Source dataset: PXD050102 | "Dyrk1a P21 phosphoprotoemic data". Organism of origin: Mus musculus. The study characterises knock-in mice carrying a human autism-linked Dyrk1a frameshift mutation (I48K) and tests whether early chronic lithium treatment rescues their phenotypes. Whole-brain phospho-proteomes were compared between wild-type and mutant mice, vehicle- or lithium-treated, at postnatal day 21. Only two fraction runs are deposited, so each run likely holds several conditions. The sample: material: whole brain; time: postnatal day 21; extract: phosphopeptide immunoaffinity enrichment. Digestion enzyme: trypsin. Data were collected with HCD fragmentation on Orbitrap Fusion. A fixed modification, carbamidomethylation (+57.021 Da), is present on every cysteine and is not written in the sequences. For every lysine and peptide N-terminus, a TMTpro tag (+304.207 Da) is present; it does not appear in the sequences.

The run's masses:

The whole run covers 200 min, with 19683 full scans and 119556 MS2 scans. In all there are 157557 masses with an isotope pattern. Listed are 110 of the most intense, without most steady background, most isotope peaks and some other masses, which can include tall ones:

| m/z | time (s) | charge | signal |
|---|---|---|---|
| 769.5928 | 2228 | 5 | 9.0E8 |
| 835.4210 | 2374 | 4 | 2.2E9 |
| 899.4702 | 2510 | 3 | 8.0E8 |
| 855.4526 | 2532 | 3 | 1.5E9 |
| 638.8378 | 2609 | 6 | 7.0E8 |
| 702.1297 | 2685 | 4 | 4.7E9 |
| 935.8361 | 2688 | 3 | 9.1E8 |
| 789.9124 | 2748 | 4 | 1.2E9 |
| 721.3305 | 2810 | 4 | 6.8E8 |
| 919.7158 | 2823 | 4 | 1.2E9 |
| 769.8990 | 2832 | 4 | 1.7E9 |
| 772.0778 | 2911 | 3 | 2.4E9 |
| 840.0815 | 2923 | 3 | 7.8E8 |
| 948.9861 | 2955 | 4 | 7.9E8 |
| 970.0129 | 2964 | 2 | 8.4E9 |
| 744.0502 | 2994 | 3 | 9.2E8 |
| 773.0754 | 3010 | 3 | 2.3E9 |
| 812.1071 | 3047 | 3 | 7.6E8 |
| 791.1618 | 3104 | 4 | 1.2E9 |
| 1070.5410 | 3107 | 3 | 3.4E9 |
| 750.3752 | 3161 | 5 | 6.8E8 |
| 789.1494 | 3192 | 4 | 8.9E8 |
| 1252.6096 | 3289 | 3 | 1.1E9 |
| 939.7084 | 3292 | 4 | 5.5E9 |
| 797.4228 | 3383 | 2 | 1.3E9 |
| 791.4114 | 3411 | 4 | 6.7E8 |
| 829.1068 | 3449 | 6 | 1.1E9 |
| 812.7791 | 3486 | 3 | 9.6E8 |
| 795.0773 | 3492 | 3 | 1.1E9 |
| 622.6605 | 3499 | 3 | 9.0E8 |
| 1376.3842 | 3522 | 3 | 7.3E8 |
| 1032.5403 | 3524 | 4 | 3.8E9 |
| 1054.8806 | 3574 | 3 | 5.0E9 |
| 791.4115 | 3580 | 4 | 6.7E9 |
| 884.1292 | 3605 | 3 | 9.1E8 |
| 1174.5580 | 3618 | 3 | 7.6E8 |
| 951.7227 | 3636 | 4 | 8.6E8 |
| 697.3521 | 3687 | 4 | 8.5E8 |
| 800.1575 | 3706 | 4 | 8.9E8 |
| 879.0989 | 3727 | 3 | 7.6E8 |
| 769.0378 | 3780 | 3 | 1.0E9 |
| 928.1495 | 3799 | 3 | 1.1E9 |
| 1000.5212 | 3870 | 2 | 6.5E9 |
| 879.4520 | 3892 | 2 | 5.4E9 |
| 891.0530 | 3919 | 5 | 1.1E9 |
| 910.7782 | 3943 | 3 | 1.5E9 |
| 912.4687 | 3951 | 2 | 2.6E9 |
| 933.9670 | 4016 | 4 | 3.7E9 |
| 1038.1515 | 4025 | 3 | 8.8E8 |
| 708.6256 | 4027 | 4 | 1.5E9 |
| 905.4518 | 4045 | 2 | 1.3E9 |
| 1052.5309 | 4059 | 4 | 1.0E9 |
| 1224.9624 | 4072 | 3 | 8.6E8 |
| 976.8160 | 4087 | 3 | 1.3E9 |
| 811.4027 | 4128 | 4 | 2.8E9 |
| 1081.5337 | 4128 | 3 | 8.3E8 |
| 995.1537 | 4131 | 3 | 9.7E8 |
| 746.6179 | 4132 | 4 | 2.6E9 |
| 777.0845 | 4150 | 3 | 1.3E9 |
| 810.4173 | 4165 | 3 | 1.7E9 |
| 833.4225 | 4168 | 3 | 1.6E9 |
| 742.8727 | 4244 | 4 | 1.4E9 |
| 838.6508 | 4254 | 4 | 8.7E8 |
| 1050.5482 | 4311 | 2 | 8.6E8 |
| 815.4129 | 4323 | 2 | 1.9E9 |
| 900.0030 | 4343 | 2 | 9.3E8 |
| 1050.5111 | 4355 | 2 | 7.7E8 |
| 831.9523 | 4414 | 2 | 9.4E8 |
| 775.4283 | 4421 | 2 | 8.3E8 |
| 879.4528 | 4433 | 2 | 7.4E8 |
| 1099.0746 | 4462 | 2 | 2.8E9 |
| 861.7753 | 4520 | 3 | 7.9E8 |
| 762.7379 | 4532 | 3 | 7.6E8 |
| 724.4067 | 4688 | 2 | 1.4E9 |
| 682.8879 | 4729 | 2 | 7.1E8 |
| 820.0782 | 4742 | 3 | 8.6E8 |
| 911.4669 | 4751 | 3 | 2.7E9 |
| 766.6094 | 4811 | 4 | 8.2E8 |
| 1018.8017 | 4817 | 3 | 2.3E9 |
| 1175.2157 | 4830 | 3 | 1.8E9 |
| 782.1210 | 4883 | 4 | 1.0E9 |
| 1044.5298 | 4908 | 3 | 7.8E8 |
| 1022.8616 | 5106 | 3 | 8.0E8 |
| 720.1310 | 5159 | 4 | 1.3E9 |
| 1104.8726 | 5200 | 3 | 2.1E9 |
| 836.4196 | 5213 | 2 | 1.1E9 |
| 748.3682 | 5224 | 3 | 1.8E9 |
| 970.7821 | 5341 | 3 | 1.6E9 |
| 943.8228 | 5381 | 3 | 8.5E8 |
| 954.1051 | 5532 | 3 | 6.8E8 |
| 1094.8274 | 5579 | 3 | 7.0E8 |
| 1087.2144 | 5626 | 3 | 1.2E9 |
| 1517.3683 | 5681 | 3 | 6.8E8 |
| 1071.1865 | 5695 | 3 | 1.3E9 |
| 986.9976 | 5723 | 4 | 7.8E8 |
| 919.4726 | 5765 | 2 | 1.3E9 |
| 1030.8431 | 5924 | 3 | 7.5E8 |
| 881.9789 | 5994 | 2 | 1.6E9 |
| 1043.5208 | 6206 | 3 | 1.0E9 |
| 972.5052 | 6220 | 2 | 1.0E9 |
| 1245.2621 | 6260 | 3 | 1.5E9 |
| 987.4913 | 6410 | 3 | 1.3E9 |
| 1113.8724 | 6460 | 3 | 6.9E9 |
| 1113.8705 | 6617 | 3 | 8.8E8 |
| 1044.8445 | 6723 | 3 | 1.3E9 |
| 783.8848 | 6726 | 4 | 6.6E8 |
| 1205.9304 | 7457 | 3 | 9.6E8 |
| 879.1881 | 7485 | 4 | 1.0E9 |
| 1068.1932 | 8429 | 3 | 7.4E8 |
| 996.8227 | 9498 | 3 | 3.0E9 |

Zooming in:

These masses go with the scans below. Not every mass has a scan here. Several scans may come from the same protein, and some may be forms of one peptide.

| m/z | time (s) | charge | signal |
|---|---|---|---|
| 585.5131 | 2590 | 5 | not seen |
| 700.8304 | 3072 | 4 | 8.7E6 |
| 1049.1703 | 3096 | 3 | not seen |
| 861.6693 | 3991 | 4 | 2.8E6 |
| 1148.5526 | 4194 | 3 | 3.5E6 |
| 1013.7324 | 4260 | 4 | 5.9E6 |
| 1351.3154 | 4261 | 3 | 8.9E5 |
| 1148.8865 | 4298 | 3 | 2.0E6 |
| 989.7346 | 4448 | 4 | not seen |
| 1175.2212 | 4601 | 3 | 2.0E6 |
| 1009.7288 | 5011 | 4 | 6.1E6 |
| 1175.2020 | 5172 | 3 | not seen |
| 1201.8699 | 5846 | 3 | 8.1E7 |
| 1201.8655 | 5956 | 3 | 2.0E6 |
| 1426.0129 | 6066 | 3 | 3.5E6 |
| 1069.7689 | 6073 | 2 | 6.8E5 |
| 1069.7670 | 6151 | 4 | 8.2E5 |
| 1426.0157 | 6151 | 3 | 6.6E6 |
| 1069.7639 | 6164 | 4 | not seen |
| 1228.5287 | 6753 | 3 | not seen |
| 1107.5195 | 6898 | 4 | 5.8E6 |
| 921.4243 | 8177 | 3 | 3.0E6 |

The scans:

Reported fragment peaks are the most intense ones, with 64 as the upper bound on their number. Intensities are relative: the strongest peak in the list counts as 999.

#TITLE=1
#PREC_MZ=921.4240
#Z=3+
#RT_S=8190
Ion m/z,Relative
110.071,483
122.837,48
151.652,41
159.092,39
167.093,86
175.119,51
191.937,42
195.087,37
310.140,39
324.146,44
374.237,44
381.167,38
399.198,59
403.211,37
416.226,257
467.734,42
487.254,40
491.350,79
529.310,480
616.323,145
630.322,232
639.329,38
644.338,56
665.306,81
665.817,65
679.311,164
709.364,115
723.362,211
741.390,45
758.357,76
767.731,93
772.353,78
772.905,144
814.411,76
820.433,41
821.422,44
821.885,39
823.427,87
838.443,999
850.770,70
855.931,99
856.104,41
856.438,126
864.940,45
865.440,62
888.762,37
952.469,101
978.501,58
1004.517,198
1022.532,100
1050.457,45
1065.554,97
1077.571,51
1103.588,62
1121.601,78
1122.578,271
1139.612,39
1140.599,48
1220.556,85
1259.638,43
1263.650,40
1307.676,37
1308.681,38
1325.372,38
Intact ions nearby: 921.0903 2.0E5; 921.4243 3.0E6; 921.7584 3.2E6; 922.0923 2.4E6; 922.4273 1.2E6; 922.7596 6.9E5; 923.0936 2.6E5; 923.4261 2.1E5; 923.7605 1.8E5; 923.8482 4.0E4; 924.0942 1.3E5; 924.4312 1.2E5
Best match: S[+79.9663]FGSGTELGHWVTT[+79.9663]PPDIPGSR [strong] / S[+79.9663]FGSGTELGHWVT[+79.9663]TPPDIPGSR [very weak]
The site of the modification is ambiguous.
Peak identities (top candidate): immonium H at 110.07 | immonium W at 159.09 | internal-GH-CO at 167.09 | y1 at 175.12 | internal-GH at 195.09 | internal-PPD at 310.14 | internal-HW at 324.15 | internal-GHW at 381.17 | y4-NH3 at 399.20 | y4 at 416.23 | y5 at 529.31 | b10-H3PO4 2+ at 630.32 | y6 at 644.34 | b10 2+ at 679.31 | b11-H3PO4 2+ at 723.36 | y7 at 741.39 | b11 2+ at 772.35 | y8-H2O at 820.43 | y8-NH3 at 821.42 | b12 2+ at 821.89 | b6-H3PO4 at 823.43 | y8 at 838.44 | precursor-H3PO4 3+ at 888.76 | b7-H3PO4 at 952.47 | y10-H3PO4 at 1022.53 | b7 at 1050.46 | b8-H3PO4 at 1065.55 | y11-H3PO4 at 1121.60 | b9-H3PO4 at 1122.58 | b9 at 1220.56 | b10-H3PO4 at 1259.64 | y12-H3PO4 at 1307.68 | y12-H3PO4 isotope at 1308.68

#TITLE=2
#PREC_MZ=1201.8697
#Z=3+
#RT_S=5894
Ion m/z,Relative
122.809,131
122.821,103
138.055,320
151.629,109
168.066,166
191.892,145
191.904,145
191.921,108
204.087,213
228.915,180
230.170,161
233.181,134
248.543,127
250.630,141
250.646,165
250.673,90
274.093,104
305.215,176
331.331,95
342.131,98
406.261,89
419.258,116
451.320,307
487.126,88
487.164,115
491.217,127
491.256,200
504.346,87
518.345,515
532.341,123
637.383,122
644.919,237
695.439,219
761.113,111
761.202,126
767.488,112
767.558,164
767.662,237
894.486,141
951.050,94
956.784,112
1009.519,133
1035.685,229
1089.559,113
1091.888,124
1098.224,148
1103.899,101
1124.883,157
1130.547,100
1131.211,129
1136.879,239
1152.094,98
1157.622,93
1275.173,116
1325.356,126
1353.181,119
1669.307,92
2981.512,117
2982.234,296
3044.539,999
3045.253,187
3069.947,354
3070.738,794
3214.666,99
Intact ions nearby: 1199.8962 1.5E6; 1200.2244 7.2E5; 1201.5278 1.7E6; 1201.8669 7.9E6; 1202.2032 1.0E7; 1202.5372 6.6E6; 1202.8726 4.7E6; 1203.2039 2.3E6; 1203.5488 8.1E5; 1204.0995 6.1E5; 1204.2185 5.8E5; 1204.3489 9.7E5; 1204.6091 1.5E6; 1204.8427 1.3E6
Best match: NLAKPGVTS[+79.9663]TS[+79.9663]DS[+79.9663]EDEDDQEGEK [very weak] / NLAKPGVTST[+79.9663]S[+79.9663]DS[+79.9663]EDEDDQEGEK [very weak] / NLAKPGVTS[+79.9663]T[+79.9663]S[+79.9663]DSEDEDDQEGEK [very weak] / NLAKPGVTS[+79.9663]T[+79.9663]SDS[+79.9663]EDEDDQEGEK [very weak]
The site of the modification is ambiguous.
Peak identities (top candidate): cleaved tag at 305.22 | b1 at 419.26 | y1 at 451.32 | a2 at 504.35 | b4 2+ at 518.35 | b2 at 532.34 | y3 at 637.38 | b7 2+ at 644.92 | b8 2+ at 695.44 | y5 at 894.49 | y6 at 1009.52 | b4 at 1035.69

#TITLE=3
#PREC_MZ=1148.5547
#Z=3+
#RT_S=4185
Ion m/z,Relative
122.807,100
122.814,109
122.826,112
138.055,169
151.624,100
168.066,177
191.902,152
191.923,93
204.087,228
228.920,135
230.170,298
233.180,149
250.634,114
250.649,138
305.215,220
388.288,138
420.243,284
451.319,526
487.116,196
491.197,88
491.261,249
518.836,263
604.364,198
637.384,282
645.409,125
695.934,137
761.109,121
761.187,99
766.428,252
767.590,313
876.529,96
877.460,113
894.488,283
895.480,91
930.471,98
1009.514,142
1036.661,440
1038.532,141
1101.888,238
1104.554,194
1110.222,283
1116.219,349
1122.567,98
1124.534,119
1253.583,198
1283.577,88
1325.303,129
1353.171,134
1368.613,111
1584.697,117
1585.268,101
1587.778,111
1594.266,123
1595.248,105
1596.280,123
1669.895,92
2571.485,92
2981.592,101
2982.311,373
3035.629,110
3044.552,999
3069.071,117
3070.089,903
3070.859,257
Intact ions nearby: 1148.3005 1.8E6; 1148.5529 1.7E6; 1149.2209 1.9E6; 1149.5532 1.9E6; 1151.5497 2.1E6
Best match: NLAKPGVTS[+79.9663]TSDSEDEDDQEGEK [very weak] / NLAKPGVTSTS[+79.9663]DSEDEDDQEGEK [very weak] / NLAKPGVT[+79.9663]STSDSEDEDDQEGEK [very weak] / NLAKPGVTST[+79.9663]SDSEDEDDQEGEK [very weak]
The site of the modification is ambiguous.
Peak identities (top candidate): cleaved tag at 305.22 | y1 at 451.32 | y3 at 637.38 | y4 at 766.43 | y5-NH3 at 877.46 | y5 at 894.49 | y6 at 1009.51 | b14 2+ at 1038.53 | y7 at 1124.53 | y8 at 1253.58 | y9 at 1368.61 | y11 at 1584.70

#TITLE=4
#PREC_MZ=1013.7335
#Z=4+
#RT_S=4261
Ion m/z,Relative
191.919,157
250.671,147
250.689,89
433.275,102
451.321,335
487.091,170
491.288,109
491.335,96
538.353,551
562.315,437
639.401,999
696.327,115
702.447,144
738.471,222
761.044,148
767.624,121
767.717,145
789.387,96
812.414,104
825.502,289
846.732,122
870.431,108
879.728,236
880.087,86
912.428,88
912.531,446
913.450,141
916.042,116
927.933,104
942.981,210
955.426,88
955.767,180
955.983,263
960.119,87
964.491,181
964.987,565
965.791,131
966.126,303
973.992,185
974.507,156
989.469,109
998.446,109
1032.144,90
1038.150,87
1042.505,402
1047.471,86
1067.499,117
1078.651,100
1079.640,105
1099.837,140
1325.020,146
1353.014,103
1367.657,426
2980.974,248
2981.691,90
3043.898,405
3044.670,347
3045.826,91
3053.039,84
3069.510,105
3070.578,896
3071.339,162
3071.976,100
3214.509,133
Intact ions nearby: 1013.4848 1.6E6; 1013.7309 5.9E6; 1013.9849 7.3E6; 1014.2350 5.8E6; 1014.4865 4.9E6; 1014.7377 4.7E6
Best match: QYSETEPHDT[+79.9663]KEENSGDVEEFSSVTSK [weak] / QYSETEPHDTKEENS[+79.9663]GDVEEFSSVTSK [weak]
The site of the modification is ambiguous.
Peak identities (top candidate): b1 at 433.28 | y1 at 451.32 | y2 at 538.35 | y3 at 639.40 | b9 2+ at 696.33 | y4 at 738.47 | b4 at 812.41 | y5 at 825.50 | b18 3+ at 912.43 | y6 at 912.53 | b19 3+ at 955.43 | b19 3+ isotope at 955.77 | b20 3+ at 998.45 | b6 at 1042.51 | b21 3+ at 1047.47 | b12 2+ at 1067.50

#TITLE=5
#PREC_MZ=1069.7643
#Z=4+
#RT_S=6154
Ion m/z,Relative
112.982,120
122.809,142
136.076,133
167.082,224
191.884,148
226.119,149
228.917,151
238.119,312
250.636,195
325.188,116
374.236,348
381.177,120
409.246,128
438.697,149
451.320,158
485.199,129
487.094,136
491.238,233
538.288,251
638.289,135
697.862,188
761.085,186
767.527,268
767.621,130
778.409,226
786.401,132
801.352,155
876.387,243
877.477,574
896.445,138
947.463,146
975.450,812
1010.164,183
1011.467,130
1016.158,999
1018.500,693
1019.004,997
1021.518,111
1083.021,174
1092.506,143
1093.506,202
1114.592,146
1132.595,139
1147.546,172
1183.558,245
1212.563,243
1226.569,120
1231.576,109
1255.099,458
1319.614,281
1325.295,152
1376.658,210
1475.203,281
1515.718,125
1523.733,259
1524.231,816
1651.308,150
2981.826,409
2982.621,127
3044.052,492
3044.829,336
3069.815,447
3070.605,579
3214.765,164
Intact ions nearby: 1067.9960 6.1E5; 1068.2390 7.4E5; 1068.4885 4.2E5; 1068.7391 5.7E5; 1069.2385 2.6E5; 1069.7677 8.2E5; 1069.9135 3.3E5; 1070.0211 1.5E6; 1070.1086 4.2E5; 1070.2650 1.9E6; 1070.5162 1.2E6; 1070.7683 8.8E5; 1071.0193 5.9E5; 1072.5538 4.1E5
Best match: S[+79.9663]PSYGVPSAPPTLEGSAEEPFPGGGEGPRPGPSSEQLNR [strong]
Peak identities: immonium Y at 136.08 | internal-PPTL at 409.25 | internal-PPTLE at 538.29 | b3-H2O at 638.29 | y13 2+ at 697.86 | b5-H3PO4 at 778.41 | b4-H2O at 801.35 | b5 at 876.39 | b6-H3PO4 at 877.48 | y18 2+ at 896.45 | a6 at 947.46 | b6 at 975.45 | y30 3+ at 1016.16 | y20 2+ at 1018.50 | y20 2+ isotope at 1019.00 | y21 2+ at 1083.02 | b9-H3PO4 at 1132.60 | y22 2+ at 1147.55 | b9-H2O at 1212.56 | y24 2+ at 1226.57 | y25 2+ at 1255.10 | y26 2+ at 1319.61 | y29 2+ at 1475.20 | y14 at 1523.73 | y33 2+ at 1651.31

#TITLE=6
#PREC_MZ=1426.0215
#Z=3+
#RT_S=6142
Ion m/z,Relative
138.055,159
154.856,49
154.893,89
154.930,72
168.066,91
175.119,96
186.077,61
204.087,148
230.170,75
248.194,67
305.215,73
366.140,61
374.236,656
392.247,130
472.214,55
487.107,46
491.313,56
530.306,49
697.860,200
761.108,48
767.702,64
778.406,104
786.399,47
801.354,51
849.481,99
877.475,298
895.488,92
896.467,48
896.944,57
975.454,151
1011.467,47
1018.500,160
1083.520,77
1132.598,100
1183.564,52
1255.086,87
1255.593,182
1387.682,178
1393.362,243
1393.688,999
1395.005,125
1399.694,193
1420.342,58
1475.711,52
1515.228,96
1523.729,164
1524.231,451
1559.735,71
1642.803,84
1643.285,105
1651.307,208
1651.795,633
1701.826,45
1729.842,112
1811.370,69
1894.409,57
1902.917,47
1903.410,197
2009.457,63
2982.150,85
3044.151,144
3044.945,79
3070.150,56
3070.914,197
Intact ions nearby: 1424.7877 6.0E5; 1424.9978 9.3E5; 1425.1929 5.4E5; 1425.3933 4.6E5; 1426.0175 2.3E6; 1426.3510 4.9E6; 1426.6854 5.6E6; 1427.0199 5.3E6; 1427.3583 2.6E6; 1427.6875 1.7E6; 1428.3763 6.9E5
Same neutral mass as scan 5, at another charge and at about the same time. Recurring here: that scan's b6, y13 2+, y20 2+, y25 2+ and y33 2+.
Best match: S[+79.9663]PSYGVPSAPPTLEGSAEEPFPGGGEGPRPGPSSEQLNR [strong]
Peak identities: y1 at 175.12 | cleaved tag at 305.22 | b1 at 472.21 | y4 at 530.31 | y13 2+ at 697.86 | b5-H3PO4 at 778.41 | b4-H2O at 801.35 | b6-H3PO4 at 877.48 | b6 at 975.45 | y20 2+ at 1018.50 | b9-H3PO4 at 1132.60 | y25 2+ at 1255.09 | y25 2+ isotope at 1255.59 | precursor-H3PO4 3+ at 1393.36 | precursor-H3PO4 3+ isotope at 1393.69 | precursor-NH3 3+ at 1420.34 | y30-NH3 2+ at 1515.23 | y33-NH3 2+ at 1642.80 | y33 2+ at 1651.31 | y33 2+ isotope at 1651.80 | y38-NH3 2+ at 1894.41 | y38 2+ at 1902.92 | y38 2+ isotope at 1903.41

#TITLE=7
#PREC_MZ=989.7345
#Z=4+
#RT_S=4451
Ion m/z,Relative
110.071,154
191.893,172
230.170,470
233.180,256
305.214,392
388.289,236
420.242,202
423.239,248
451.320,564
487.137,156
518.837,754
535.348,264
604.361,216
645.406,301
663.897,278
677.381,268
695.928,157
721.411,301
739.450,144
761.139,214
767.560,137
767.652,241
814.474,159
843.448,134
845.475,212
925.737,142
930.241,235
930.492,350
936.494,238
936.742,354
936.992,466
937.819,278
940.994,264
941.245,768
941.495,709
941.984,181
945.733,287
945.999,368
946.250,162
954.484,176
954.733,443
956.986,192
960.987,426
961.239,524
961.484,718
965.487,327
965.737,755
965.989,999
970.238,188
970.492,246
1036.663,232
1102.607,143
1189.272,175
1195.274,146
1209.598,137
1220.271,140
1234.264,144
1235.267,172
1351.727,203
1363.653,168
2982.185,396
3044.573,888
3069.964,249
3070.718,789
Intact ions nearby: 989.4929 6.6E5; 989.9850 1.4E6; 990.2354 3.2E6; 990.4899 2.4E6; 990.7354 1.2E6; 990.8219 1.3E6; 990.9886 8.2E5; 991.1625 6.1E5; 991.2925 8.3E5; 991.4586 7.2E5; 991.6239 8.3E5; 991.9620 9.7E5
Best match: NLAKPGVTS[+79.9663]TSDS[+79.9663]EDEDDQEGEKK [very weak] / NLAKPGVT[+79.9663]STSDS[+79.9663]EDEDDQEGEKK [very weak] / NLAKPGVTSTS[+79.9663]DS[+79.9663]EDEDDQEGEKK [very weak] / NLAKPGVTST[+79.9663]SDS[+79.9663]EDEDDQEGEKK [very weak]
The site of the modification is ambiguous.
Peak identities (top candidate): cleaved tag at 305.21 | y1 at 451.32 | y4 2+ at 535.35 | y6 2+ at 663.90 | y7 2+ at 721.41 | y9 2+ at 843.45 | b12 2+ at 930.49 | y11 2+ at 965.49

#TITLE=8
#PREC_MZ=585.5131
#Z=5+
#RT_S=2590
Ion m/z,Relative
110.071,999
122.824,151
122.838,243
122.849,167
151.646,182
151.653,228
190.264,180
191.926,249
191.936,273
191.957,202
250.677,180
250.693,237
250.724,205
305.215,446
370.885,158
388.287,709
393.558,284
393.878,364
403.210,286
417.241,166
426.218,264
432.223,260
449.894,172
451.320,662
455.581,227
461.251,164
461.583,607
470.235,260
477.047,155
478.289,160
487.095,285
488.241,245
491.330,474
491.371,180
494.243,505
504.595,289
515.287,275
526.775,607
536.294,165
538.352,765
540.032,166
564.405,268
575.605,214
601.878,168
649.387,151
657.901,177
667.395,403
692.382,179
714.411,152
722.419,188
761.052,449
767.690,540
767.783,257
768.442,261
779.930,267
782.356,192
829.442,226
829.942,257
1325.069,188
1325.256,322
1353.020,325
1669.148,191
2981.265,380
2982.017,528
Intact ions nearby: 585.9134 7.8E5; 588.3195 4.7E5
Best match: RLSES[+79.9663]LHSADENKTESK [moderate] / RLSESLHS[+79.9663]ADENKTESK [very weak] / RLS[+79.9663]ESLHSADENKTESK [very weak]
The site of the modification is ambiguous.
Peak identities (top candidate): immonium H at 110.07 | cleaved tag at 305.22 | b7 3+ at 403.21 | b8 3+ at 432.22 | y1 at 451.32 | b5-H2O 2+ at 470.24 | b10 3+ at 494.24 | b6-H2O 2+ at 526.78 | y2 at 538.35 | y3-H2O at 649.39 | y6 2+ at 657.90 | y3 at 667.40 | y7 2+ at 722.42 | y4 at 768.44 | y8 2+ at 779.93

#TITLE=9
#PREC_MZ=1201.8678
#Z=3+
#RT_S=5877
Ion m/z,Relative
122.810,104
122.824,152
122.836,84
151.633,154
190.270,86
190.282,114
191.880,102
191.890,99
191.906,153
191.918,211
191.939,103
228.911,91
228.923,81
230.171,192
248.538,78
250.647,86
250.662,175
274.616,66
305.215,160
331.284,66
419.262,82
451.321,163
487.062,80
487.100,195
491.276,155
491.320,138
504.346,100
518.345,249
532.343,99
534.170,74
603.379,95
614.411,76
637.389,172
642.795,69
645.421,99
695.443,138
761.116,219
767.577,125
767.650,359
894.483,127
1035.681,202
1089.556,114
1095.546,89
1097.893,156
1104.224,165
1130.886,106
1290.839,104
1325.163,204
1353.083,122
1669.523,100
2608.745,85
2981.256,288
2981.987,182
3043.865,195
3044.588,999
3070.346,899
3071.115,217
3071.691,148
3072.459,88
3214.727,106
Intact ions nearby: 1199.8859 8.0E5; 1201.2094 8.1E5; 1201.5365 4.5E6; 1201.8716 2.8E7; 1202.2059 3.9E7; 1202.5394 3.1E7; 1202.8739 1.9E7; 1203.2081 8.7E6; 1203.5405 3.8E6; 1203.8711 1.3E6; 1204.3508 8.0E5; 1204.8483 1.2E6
Best match: NLAKPGVTS[+79.9663]TS[+79.9663]DS[+79.9663]EDEDDQEGEK [very weak] / NLAKPGVTST[+79.9663]S[+79.9663]DS[+79.9663]EDEDDQEGEK [very weak] / NLAKPGVTS[+79.9663]T[+79.9663]S[+79.9663]DSEDEDDQEGEK [very weak] / NLAKPGVTS[+79.9663]T[+79.9663]SDS[+79.9663]EDEDDQEGEK [very weak]
The site of the modification is ambiguous.
Peak identities (top candidate): cleaved tag at 305.22 | b1 at 419.26 | y1 at 451.32 | a2 at 504.35 | b4 2+ at 518.35 | b2 at 532.34 | b3 at 603.38 | y3 at 637.39 | b8 2+ at 695.44 | y5 at 894.48 | b4 at 1035.68

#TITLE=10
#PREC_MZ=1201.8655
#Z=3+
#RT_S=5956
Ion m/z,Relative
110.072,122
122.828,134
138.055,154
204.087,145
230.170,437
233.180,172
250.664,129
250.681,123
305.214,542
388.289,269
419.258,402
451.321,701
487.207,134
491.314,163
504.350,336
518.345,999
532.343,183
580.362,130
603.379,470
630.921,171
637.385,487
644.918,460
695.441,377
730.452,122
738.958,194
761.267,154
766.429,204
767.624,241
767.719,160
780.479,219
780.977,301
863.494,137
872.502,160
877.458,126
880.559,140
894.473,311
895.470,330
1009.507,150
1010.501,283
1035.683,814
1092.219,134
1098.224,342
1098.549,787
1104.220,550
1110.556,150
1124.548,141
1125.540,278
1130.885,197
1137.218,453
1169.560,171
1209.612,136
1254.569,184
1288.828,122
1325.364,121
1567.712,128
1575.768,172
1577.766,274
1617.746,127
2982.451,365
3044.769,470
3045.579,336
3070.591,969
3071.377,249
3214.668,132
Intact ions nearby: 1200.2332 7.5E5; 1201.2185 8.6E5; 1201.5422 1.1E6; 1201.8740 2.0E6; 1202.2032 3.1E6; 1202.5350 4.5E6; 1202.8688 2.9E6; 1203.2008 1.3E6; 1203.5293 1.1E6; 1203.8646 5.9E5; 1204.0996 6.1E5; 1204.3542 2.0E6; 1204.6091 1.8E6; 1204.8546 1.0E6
Best match: NLAKPGVTST[+79.9663]S[+79.9663]DS[+79.9663]EDEDDQEGEK [strong] / NLAKPGVTS[+79.9663]TS[+79.9663]DS[+79.9663]EDEDDQEGEK [very weak]
The site of the modification is ambiguous.
Peak identities (top candidate): cleaved tag at 305.21 | b1 at 419.26 | y1 at 451.32 | a2 at 504.35 | b4 2+ at 518.35 | b2 at 532.34 | y2 at 580.36 | b3 at 603.38 | y3 at 637.39 | b7 2+ at 644.92 | b8 2+ at 695.44 | b9 2+ at 738.96 | y4 at 766.43 | b10-H3PO4 2+ at 780.48 | b10-H3PO4 2+ isotope at 780.98 | y5-NH3 at 877.46 | y6 at 1009.51 | b4 at 1035.68 | y7 at 1124.55 | b7 at 1288.83

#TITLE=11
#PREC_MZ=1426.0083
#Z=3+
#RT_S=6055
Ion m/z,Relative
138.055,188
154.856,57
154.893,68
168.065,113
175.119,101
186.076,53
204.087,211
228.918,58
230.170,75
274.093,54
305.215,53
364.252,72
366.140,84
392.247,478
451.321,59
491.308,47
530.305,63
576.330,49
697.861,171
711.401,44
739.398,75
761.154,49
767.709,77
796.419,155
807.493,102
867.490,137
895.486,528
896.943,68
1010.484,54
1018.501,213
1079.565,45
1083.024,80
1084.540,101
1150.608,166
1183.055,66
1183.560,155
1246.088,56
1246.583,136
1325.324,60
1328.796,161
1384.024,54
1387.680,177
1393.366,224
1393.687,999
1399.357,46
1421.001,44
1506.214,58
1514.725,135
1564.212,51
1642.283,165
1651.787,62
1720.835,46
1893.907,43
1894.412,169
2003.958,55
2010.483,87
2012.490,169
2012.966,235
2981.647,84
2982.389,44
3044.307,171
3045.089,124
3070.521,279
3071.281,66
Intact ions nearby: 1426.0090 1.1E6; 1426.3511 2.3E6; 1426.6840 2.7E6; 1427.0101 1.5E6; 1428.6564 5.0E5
The same neutral mass as scan 5, at another charge, but 2 min earlier. A modification may sit on another residue here, which would move the fragments between the two sites. Shared peaks include that scan's y13 2+, y20 2+ and y21 2+.
Best match: SPSYGVPSAPPTLEGS[+79.9663]AEEPFPGGGEGPRPGPSSEQLNR [strong] / SPSYGVPSAPPT[+79.9663]LEGSAEEPFPGGGEGPRPGPSSEQLNR [very weak]
The site of the modification is ambiguous.
Peak identities (top candidate): y1 at 175.12 | cleaved tag at 305.22 | a1 at 364.25 | b1 at 392.25 | y4 at 530.31 | b3 at 576.33 | y13 2+ at 697.86 | a4 at 711.40 | b4 at 739.40 | b5 at 796.42 | a6 at 867.49 | b6 at 895.49 | y20 2+ at 1018.50 | b8 at 1079.57 | y21 2+ at 1083.02 | y10 at 1084.54 | b9 at 1150.61 | y23 2+ at 1183.06 | y23 2+ isotope at 1183.56 | y25-H3PO4 2+ at 1246.09 | y25-H3PO4 2+ isotope at 1246.58 | y30-H3PO4 2+ at 1514.73 | y33-H3PO4 2+ at 1642.28 | b16-H2O at 1893.91

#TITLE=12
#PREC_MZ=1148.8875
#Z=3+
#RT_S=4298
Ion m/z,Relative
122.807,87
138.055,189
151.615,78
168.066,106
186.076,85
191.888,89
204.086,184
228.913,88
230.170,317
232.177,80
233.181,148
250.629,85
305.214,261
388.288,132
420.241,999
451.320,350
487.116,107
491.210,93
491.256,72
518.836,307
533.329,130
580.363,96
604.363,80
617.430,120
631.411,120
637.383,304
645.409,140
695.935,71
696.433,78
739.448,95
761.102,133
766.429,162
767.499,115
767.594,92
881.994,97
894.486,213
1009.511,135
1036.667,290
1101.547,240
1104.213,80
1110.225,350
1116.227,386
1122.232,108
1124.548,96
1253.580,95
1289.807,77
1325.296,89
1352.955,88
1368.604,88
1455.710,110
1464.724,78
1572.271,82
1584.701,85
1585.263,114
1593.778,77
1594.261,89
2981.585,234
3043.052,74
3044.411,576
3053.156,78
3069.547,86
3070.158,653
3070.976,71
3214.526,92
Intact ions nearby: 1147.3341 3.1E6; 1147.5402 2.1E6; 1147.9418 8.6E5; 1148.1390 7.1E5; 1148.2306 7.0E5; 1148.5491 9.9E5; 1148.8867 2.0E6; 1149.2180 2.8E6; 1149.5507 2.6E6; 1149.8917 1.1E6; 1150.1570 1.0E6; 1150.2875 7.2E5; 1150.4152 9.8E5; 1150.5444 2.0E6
Compared with scan 10, this peptide measures about 158.93 Da lighter. The peaks in common include scan 10's y1, y2, y3, y4, y6 and y7.
Best match: N[+0.9840]LAKPGVT[+79.9663]STSDSEDEDDQEGEK [strong]
Peak identities: cleaved tag at 305.21 | b1 at 420.24 | y1 at 451.32 | b4 2+ at 518.84 | b2 at 533.33 | y2 at 580.36 | b3 at 604.36 | internal-LAK at 617.43 | y3 at 637.38 | b7 2+ at 645.41 | y4 at 766.43 | b12-H3PO4 2+ at 881.99 | y5 at 894.49 | y6 at 1009.51 | b4 at 1036.67 | precursor-H3PO4 3+ at 1116.23 | y7 at 1124.55 | y8 at 1253.58 | b7 at 1289.81 | y9 at 1368.60

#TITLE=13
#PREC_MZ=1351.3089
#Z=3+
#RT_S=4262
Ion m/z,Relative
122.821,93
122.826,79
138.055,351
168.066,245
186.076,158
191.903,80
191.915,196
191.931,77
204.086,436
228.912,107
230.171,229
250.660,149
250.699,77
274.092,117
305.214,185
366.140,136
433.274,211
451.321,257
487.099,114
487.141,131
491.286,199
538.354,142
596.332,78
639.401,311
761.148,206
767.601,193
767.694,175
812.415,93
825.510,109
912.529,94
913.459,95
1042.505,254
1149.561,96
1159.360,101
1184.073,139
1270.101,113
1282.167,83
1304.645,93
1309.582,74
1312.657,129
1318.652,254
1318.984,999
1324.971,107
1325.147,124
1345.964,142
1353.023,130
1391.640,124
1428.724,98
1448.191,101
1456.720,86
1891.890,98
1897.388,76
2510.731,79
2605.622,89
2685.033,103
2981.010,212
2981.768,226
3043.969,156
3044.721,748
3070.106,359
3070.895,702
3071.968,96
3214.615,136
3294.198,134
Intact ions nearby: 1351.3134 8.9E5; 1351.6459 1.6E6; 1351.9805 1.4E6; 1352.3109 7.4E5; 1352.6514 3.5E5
Best match: QYSETEPHDTKEENS[+79.9663]GDVEEFSSVTSK [moderate] / QYSETEPHDT[+79.9663]KEENSGDVEEFSSVTSK [very weak]
The site of the modification is ambiguous.
Peak identities (top candidate): cleaved tag at 305.21 | b1 at 433.27 | y1 at 451.32 | y2 at 538.35 | b2 at 596.33 | y3 at 639.40 | b4 at 812.42 | y5 at 825.51 | y6 at 912.53 | b5 at 913.46 | b6 at 1042.51 | y18-H3PO4 2+ at 1282.17 | b17-H2O 2+ at 1309.58 | precursor-H3PO4 3+ at 1318.65 | precursor-H3PO4 3+ isotope at 1318.98 | b9 at 1391.64 | b20-H3PO4 2+ at 1448.19 | y21-H3PO4 2+ at 1456.72

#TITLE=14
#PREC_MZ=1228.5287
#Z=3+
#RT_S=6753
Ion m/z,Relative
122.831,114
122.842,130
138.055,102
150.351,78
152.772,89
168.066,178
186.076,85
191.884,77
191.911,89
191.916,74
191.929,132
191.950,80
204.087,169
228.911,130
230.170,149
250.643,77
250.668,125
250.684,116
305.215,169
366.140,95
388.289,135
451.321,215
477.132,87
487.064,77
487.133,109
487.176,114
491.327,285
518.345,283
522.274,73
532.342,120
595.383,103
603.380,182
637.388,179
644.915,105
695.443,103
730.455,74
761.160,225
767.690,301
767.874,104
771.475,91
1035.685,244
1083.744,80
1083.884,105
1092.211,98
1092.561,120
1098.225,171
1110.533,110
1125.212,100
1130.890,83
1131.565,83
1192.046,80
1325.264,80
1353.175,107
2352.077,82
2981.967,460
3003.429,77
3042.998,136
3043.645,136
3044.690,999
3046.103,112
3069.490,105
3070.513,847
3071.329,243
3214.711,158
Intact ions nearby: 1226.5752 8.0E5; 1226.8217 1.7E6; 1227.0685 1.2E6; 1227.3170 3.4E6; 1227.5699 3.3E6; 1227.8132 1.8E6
Relative to scan 10, this peptide measures about 79.99 Da heavier. Recurring here: that scan's b2, b3, b4, b4 2+, b7 2+, b8 2+, y1 and y3.
Best match: NLAKPGVTS[+79.9663]T[+79.9663]S[+79.9663]DS[+79.9663]EDEDDQEGEK [weak] / NLAKPGVT[+79.9663]S[+79.9663]TS[+79.9663]DS[+79.9663]EDEDDQEGEK [very weak]
The site of the modification is ambiguous.
Peak identities (top candidate): cleaved tag at 305.22 | y1 at 451.32 | b4 2+ at 518.35 | b2 at 532.34 | b6 2+ at 595.38 | b3 at 603.38 | y3 at 637.39 | b7 2+ at 644.92 | b8 2+ at 695.44 | b4 at 1035.69

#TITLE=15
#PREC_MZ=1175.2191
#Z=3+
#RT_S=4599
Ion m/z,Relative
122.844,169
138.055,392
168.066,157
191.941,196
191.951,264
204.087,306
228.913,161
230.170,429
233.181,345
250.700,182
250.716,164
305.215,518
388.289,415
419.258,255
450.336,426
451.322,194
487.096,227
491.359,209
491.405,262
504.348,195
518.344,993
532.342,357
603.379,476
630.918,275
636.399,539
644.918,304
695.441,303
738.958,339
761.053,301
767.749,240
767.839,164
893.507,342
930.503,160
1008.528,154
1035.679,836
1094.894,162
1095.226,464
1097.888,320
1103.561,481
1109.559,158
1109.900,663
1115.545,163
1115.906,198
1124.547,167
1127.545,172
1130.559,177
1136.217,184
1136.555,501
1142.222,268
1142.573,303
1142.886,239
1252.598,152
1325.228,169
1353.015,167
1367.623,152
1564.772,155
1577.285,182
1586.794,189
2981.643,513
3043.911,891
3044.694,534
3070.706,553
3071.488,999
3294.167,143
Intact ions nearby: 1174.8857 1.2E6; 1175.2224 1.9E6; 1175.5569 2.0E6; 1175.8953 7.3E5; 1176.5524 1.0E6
Best match: NLAKPGVTSTS[+79.9663]DS[+79.9663]EDEDDQEGEK [weak] / NLAKPGVTST[+79.9663]SDS[+79.9663]EDEDDQEGEK [very weak] / NLAKPGVTST[+79.9663]S[+79.9663]DSEDEDDQEGEK [very weak]
The site of the modification is ambiguous.
Peak identities (top candidate): cleaved tag at 305.22 | b1 at 419.26 | y1 at 451.32 | a2 at 504.35 | b4 2+ at 518.34 | b2 at 532.34 | b3 at 603.38 | b7-NH3 2+ at 636.40 | b7 2+ at 644.92 | b8 2+ at 695.44 | b9 2+ at 738.96 | b12 2+ at 930.50 | b4 at 1035.68 | y16-NH3 2+ at 1109.90 | y7 at 1124.55

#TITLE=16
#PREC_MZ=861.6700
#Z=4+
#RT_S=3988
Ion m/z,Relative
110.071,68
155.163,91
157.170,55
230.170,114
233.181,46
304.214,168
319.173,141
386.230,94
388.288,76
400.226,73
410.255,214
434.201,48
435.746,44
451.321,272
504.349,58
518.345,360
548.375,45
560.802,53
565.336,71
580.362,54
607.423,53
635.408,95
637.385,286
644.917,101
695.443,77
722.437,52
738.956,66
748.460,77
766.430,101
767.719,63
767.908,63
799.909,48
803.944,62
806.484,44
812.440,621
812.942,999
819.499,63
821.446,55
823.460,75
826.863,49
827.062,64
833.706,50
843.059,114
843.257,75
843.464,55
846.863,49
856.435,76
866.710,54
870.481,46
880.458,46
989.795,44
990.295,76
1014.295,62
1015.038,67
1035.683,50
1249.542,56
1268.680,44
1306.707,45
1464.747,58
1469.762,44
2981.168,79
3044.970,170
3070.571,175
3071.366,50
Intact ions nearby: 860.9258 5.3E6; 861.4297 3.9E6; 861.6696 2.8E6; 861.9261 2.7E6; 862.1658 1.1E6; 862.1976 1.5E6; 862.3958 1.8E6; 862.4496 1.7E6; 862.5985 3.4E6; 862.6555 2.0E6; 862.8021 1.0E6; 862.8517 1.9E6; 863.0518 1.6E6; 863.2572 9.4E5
Best match: NLAKPGVTSTSDS[+79.9663]EDEDDQEGEK [very weak] / NLAKPGVTSTS[+79.9663]DSEDEDDQEGEK [very weak] / NLAKPGVTST[+79.9663]SDSEDEDDQEGEK [very weak]
The site of the modification is ambiguous.
Peak identities (top candidate): y1 at 451.32 | a2 at 504.35 | b4 2+ at 518.35 | y2 at 580.36 | y3 at 637.39 | b7 2+ at 644.92 | b8 2+ at 695.44 | b9 2+ at 738.96 | y4 at 766.43 | b4 at 1035.68

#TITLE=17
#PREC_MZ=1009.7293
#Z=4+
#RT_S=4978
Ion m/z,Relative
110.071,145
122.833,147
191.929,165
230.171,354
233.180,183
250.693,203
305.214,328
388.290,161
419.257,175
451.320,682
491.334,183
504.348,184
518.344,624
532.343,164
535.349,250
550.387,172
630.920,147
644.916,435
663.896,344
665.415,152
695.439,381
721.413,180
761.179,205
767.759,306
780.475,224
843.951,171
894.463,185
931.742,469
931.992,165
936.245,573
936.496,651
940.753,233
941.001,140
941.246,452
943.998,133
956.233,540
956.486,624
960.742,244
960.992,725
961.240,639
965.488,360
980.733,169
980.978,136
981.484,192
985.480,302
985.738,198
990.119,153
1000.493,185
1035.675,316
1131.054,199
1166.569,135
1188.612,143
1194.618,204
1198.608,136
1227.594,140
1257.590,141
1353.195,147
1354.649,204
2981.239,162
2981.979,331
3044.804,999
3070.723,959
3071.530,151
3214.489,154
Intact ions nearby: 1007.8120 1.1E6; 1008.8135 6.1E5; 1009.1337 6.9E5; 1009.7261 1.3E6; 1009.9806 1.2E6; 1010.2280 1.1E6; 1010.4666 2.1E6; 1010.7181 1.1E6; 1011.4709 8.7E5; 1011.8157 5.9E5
Best match: NLAKPGVTS[+79.9663]TS[+79.9663]DS[+79.9663]EDEDDQEGEKK [weak] / NLAKPGVTST[+79.9663]S[+79.9663]DS[+79.9663]EDEDDQEGEKK [very weak] / NLAKPGVTS[+79.9663]T[+79.9663]SDS[+79.9663]EDEDDQEGEKK [very weak]
The site of the modification is ambiguous.
Peak identities (top candidate): cleaved tag at 305.21 | b1 at 419.26 | y1 at 451.32 | a2 at 504.35 | b4 2+ at 518.34 | b2 at 532.34 | y4 2+ at 535.35 | b7 2+ at 644.92 | y6 2+ at 663.90 | b8 2+ at 695.44 | y7 2+ at 721.41 | b10-H3PO4 2+ at 780.48 | y11-H2O 2+ at 956.49 | y11 2+ at 965.49 | b4 at 1035.68

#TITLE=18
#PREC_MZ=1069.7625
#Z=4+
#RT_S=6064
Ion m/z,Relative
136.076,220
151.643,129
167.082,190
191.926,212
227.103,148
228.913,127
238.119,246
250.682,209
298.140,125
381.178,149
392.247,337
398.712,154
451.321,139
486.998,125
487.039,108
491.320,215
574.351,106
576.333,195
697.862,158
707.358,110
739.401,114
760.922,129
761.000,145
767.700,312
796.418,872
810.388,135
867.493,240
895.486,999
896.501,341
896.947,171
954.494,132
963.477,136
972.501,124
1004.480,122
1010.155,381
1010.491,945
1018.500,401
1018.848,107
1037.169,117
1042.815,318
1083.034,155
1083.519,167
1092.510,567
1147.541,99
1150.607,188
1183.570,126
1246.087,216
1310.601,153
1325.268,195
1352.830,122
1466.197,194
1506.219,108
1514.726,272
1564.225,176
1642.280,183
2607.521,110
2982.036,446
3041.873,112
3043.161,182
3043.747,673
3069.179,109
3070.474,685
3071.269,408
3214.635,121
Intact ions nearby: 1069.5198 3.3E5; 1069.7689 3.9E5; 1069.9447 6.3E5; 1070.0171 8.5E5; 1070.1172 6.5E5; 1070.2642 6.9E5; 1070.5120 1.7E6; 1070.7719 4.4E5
Same precursor as scan 5, but 2 min earlier. A modification may sit on another residue here, which would move the fragments between the two sites. Shared peaks include scan 5's y13 2+, y20 2+, y21 2+ and y22 2+.
Best match: SPSYGVPSAPPTLEGS[+79.9663]AEEPFPGGGEGPRPGPSSEQLNR [strong]
Peak identities: immonium Y at 136.08 | b1 at 392.25 | b3 at 576.33 | y13 2+ at 697.86 | b4 at 739.40 | b5 at 796.42 | a6 at 867.49 | b6 at 895.49 | y20 2+ at 1018.50 | y30 3+ at 1042.82 | y21 2+ at 1083.03 | y22 2+ at 1147.54 | b9 at 1150.61 | y25-H3PO4 2+ at 1246.09 | y26-H3PO4 2+ at 1310.60 | y29-H3PO4 2+ at 1466.20 | y30-H3PO4 2+ at 1514.73 | y33-H3PO4 2+ at 1642.28

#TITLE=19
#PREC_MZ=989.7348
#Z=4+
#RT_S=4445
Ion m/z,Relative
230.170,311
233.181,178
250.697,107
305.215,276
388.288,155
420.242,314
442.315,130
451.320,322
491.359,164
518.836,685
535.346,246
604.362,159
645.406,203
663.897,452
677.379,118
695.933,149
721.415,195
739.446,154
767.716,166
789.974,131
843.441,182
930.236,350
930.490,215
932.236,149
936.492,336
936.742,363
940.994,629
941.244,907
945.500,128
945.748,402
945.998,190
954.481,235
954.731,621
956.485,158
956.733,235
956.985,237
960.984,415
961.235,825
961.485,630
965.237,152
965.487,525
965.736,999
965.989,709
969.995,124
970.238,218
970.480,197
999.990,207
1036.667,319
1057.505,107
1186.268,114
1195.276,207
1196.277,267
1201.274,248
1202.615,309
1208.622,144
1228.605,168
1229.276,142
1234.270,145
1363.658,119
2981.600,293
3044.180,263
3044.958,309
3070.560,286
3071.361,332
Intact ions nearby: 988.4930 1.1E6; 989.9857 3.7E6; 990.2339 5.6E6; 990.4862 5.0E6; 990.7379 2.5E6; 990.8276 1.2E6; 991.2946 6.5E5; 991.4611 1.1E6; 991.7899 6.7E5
Best match: NLAKPGVTS[+79.9663]TSDS[+79.9663]EDEDDQEGEKK [very weak] / NLAKPGVTSTS[+79.9663]DS[+79.9663]EDEDDQEGEKK [very weak] / NLAKPGVT[+79.9663]STSDS[+79.9663]EDEDDQEGEKK [very weak] / NLAKPGVTST[+79.9663]SDS[+79.9663]EDEDDQEGEKK [very weak]
The site of the modification is ambiguous.
Peak identities (top candidate): cleaved tag at 305.22 | y2 2+ at 442.32 | y1 at 451.32 | y4 2+ at 535.35 | y6 2+ at 663.90 | y7 2+ at 721.42 | y9 2+ at 843.44 | b12 2+ at 930.49 | y11-H2O 2+ at 956.49 | y11-H2O 2+ isotope at 956.99 | precursor-H3PO4 4+ at 965.24 | y11 2+ at 965.49 | y11 2+ isotope at 965.99 | y12-H3PO4 2+ at 999.99 | y13-H3PO4 2+ at 1057.51

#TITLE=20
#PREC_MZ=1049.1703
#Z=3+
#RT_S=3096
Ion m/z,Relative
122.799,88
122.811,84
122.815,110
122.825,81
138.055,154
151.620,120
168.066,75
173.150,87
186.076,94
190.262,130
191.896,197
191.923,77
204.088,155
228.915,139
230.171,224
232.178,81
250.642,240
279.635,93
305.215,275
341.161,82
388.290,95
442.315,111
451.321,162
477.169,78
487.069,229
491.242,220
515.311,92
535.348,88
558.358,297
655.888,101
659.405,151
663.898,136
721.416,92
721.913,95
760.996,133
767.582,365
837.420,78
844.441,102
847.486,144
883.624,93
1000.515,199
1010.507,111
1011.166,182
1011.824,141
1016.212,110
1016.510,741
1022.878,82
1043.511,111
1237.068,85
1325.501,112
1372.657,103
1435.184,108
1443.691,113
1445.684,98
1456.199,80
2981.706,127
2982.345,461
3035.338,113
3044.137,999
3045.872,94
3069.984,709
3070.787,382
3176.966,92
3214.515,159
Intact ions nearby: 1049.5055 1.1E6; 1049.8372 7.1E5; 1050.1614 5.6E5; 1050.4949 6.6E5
Best match: PGVTSTS[+79.9663]DSEDEDDQEGEKK [weak] / PGVTSTSDS[+79.9663]EDEDDQEGEKK [very weak]
The site of the modification is ambiguous.
Peak identities (top candidate): cleaved tag at 305.22 | y2 2+ at 442.32 | y1 at 451.32 | y4 2+ at 535.35 | b3 at 558.36 | b4 at 659.41 | y6 2+ at 663.90 | y7 2+ at 721.42 | y7 2+ isotope at 721.91 | b6 at 847.49 | y2 at 883.62 | precursor-H3PO4 3+ at 1016.51

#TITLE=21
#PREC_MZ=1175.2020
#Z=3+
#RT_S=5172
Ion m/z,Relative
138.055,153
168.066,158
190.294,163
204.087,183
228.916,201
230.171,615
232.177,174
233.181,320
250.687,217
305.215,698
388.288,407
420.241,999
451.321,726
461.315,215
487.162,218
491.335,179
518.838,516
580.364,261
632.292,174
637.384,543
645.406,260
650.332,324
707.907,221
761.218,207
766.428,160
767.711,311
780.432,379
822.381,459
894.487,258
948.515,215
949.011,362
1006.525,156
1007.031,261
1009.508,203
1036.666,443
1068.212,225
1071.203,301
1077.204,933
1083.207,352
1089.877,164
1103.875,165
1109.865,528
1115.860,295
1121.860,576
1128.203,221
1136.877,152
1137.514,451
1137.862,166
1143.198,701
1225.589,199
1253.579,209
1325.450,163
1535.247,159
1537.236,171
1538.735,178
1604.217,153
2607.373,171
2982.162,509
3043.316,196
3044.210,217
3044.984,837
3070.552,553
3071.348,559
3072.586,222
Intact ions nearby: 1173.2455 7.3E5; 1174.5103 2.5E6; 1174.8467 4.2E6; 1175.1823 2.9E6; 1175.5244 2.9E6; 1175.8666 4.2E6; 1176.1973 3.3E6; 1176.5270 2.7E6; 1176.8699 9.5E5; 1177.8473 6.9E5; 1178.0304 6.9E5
Best match: NLAKPGVTS[+79.9663]TS[+79.9663]DSEDEDDQEGEK [very weak] / NLAKPGVTS[+79.9663]TSDS[+79.9663]EDEDDQEGEK [very weak] / NLAKPGVTSTS[+79.9663]DS[+79.9663]EDEDDQEGEK [very weak] / NLAKPGVT[+79.9663]S[+79.9663]TSDSEDEDDQEGEK [very weak]
The site of the modification is ambiguous.
Peak identities (top candidate): cleaved tag at 305.22 | y1 at 451.32 | y2 at 580.36 | y3 at 637.38 | y4 at 766.43 | y5 at 894.49 | y6 at 1009.51 | y8 at 1253.58

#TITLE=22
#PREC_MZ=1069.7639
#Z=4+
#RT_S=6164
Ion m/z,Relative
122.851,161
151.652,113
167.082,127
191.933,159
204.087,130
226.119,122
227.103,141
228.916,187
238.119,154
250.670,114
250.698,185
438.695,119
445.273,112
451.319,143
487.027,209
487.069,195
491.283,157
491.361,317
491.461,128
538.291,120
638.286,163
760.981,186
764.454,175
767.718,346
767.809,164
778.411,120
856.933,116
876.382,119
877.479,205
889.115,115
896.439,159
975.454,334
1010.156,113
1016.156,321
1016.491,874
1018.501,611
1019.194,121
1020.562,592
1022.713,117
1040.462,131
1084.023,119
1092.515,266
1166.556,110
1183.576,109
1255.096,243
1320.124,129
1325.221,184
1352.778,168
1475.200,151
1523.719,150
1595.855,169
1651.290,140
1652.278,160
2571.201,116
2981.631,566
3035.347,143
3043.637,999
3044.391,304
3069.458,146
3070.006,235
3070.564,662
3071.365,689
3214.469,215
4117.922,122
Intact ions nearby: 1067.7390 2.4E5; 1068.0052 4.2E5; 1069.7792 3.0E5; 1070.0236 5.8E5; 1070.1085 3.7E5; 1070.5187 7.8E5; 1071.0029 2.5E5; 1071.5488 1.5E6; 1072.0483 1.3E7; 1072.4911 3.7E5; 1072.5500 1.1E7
The same precursor as scan 5 and at about the same time. Shared peaks include that scan's b5, b6, y18 2+, y20 2+, y25 2+, y29 2+, y30 3+ and y33 2+.
Best match: S[+79.9663]PSYGVPSAPPTLEGSAEEPFPGGGEGPRPGPSSEQLNR [weak]
Peak identities: b3-H2O at 638.29 | b5-H3PO4 at 778.41 | b5 at 876.38 | b6-H3PO4 at 877.48 | y18 2+ at 896.44 | b6 at 975.45 | y30 3+ at 1016.16 | y30 3+ isotope at 1016.49 | y20 2+ at 1018.50 | y25 2+ at 1255.10 | y29 2+ at 1475.20 | y30 2+ at 1523.72 | y33 2+ at 1651.29

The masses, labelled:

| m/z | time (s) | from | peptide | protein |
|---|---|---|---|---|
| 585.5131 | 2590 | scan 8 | RLSES[+79.9663]LHSADENKTESK (site uncertain) | Bod1l |
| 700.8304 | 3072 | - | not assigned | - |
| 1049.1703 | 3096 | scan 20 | PGVTSTS[+79.9663]DSEDEDDQEGEKK (site uncertain) | Psip1 |
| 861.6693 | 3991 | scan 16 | NLAKPGVTSTSDS[+79.9663]EDEDDQEGEK (site uncertain) | Psip1 |
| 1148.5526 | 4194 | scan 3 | NLAKPGVTS[+79.9663]TSDSEDEDDQEGEK (site uncertain) | Psip1 |
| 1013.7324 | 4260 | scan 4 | QYSETEPHDT[+79.9663]KEENSGDVEEFSSVTSK (site uncertain) | Bod1l |
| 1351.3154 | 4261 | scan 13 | QYSETEPHDTKEENS[+79.9663]GDVEEFSSVTSK (site uncertain) | Bod1l |
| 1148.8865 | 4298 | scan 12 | N[+0.9840]LAKPGVT[+79.9663]STSDSEDEDDQEGEK | Psip1 |
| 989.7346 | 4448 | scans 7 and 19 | NLAKPGVTS[+79.9663]TSDS[+79.9663]EDEDDQEGEKK (site uncertain) | Psip1 |
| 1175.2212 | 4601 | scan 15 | NLAKPGVTSTS[+79.9663]DS[+79.9663]EDEDDQEGEK (only a guess) | Psip1, if the peptide is right |
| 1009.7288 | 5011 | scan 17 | NLAKPGVTS[+79.9663]TS[+79.9663]DS[+79.9663]EDEDDQEGEKK (only a guess) | Psip1, if the peptide is right |
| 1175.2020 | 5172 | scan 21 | NLAKPGVTS[+79.9663]TS[+79.9663]DSEDEDDQEGEK (only a guess) | Psip1, if the peptide is right |
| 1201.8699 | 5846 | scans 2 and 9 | NLAKPGVTS[+79.9663]TS[+79.9663]DS[+79.9663]EDEDDQEGEK (only a guess) | Psip1, if the peptide is right |
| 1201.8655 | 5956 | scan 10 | NLAKPGVTST[+79.9663]S[+79.9663]DS[+79.9663]EDEDDQEGEK (site uncertain) | Psip1 |
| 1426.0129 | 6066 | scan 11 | SPSYGVPSAPPTLEGS[+79.9663]AEEPFPGGGEGPRPGPSSEQLNR (site uncertain) | Slc25a46 |
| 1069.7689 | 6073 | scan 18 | SPSYGVPSAPPTLEGS[+79.9663]AEEPFPGGGEGPRPGPSSEQLNR | Slc25a46 |
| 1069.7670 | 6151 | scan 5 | S[+79.9663]PSYGVPSAPPTLEGSAEEPFPGGGEGPRPGPSSEQLNR | Slc25a46 |
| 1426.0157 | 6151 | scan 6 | S[+79.9663]PSYGVPSAPPTLEGSAEEPFPGGGEGPRPGPSSEQLNR | Slc25a46 |
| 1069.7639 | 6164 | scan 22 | S[+79.9663]PSYGVPSAPPTLEGSAEEPFPGGGEGPRPGPSSEQLNR (uncertain) | Slc25a46, if the peptide is right |
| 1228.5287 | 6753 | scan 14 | NLAKPGVTS[+79.9663]T[+79.9663]S[+79.9663]DS[+79.9663]EDEDDQEGEK (uncertain) | Psip1, if the peptide is right |
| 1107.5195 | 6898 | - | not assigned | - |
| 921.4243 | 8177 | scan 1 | S[+79.9663]FGSGTELGHWVTT[+79.9663]PPDIPGSR (site uncertain) | Slc25a46 |

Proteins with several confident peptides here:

- Scans 1, 5, 6, 11 and 18: 2 peptides of Mitochondrial outer membrane protein SLC25A46 (Slc25a46, Q9CQS4). These scans cover residues 32-53 and 61-99 of its 418 residues. Scan 22 may belong here too.
- Scans 3, 10, 12, 16, 19 and 20: 3 peptides of PC4 and SFRS1-interacting protein (Psip1, Q99JF8). These scans cover residues 262-285 of its 528 residues. Scans 2, 7, 9, 14, 15, 17 and 21 may belong here too.
- Scans 4, 8 and 13: 2 peptides of Biorientation of chromosomes in cell division protein 1-like 1 (Bod1l, E9Q6J5). These scans cover residues 630-646 and 2737-2763 of its 3032 residues.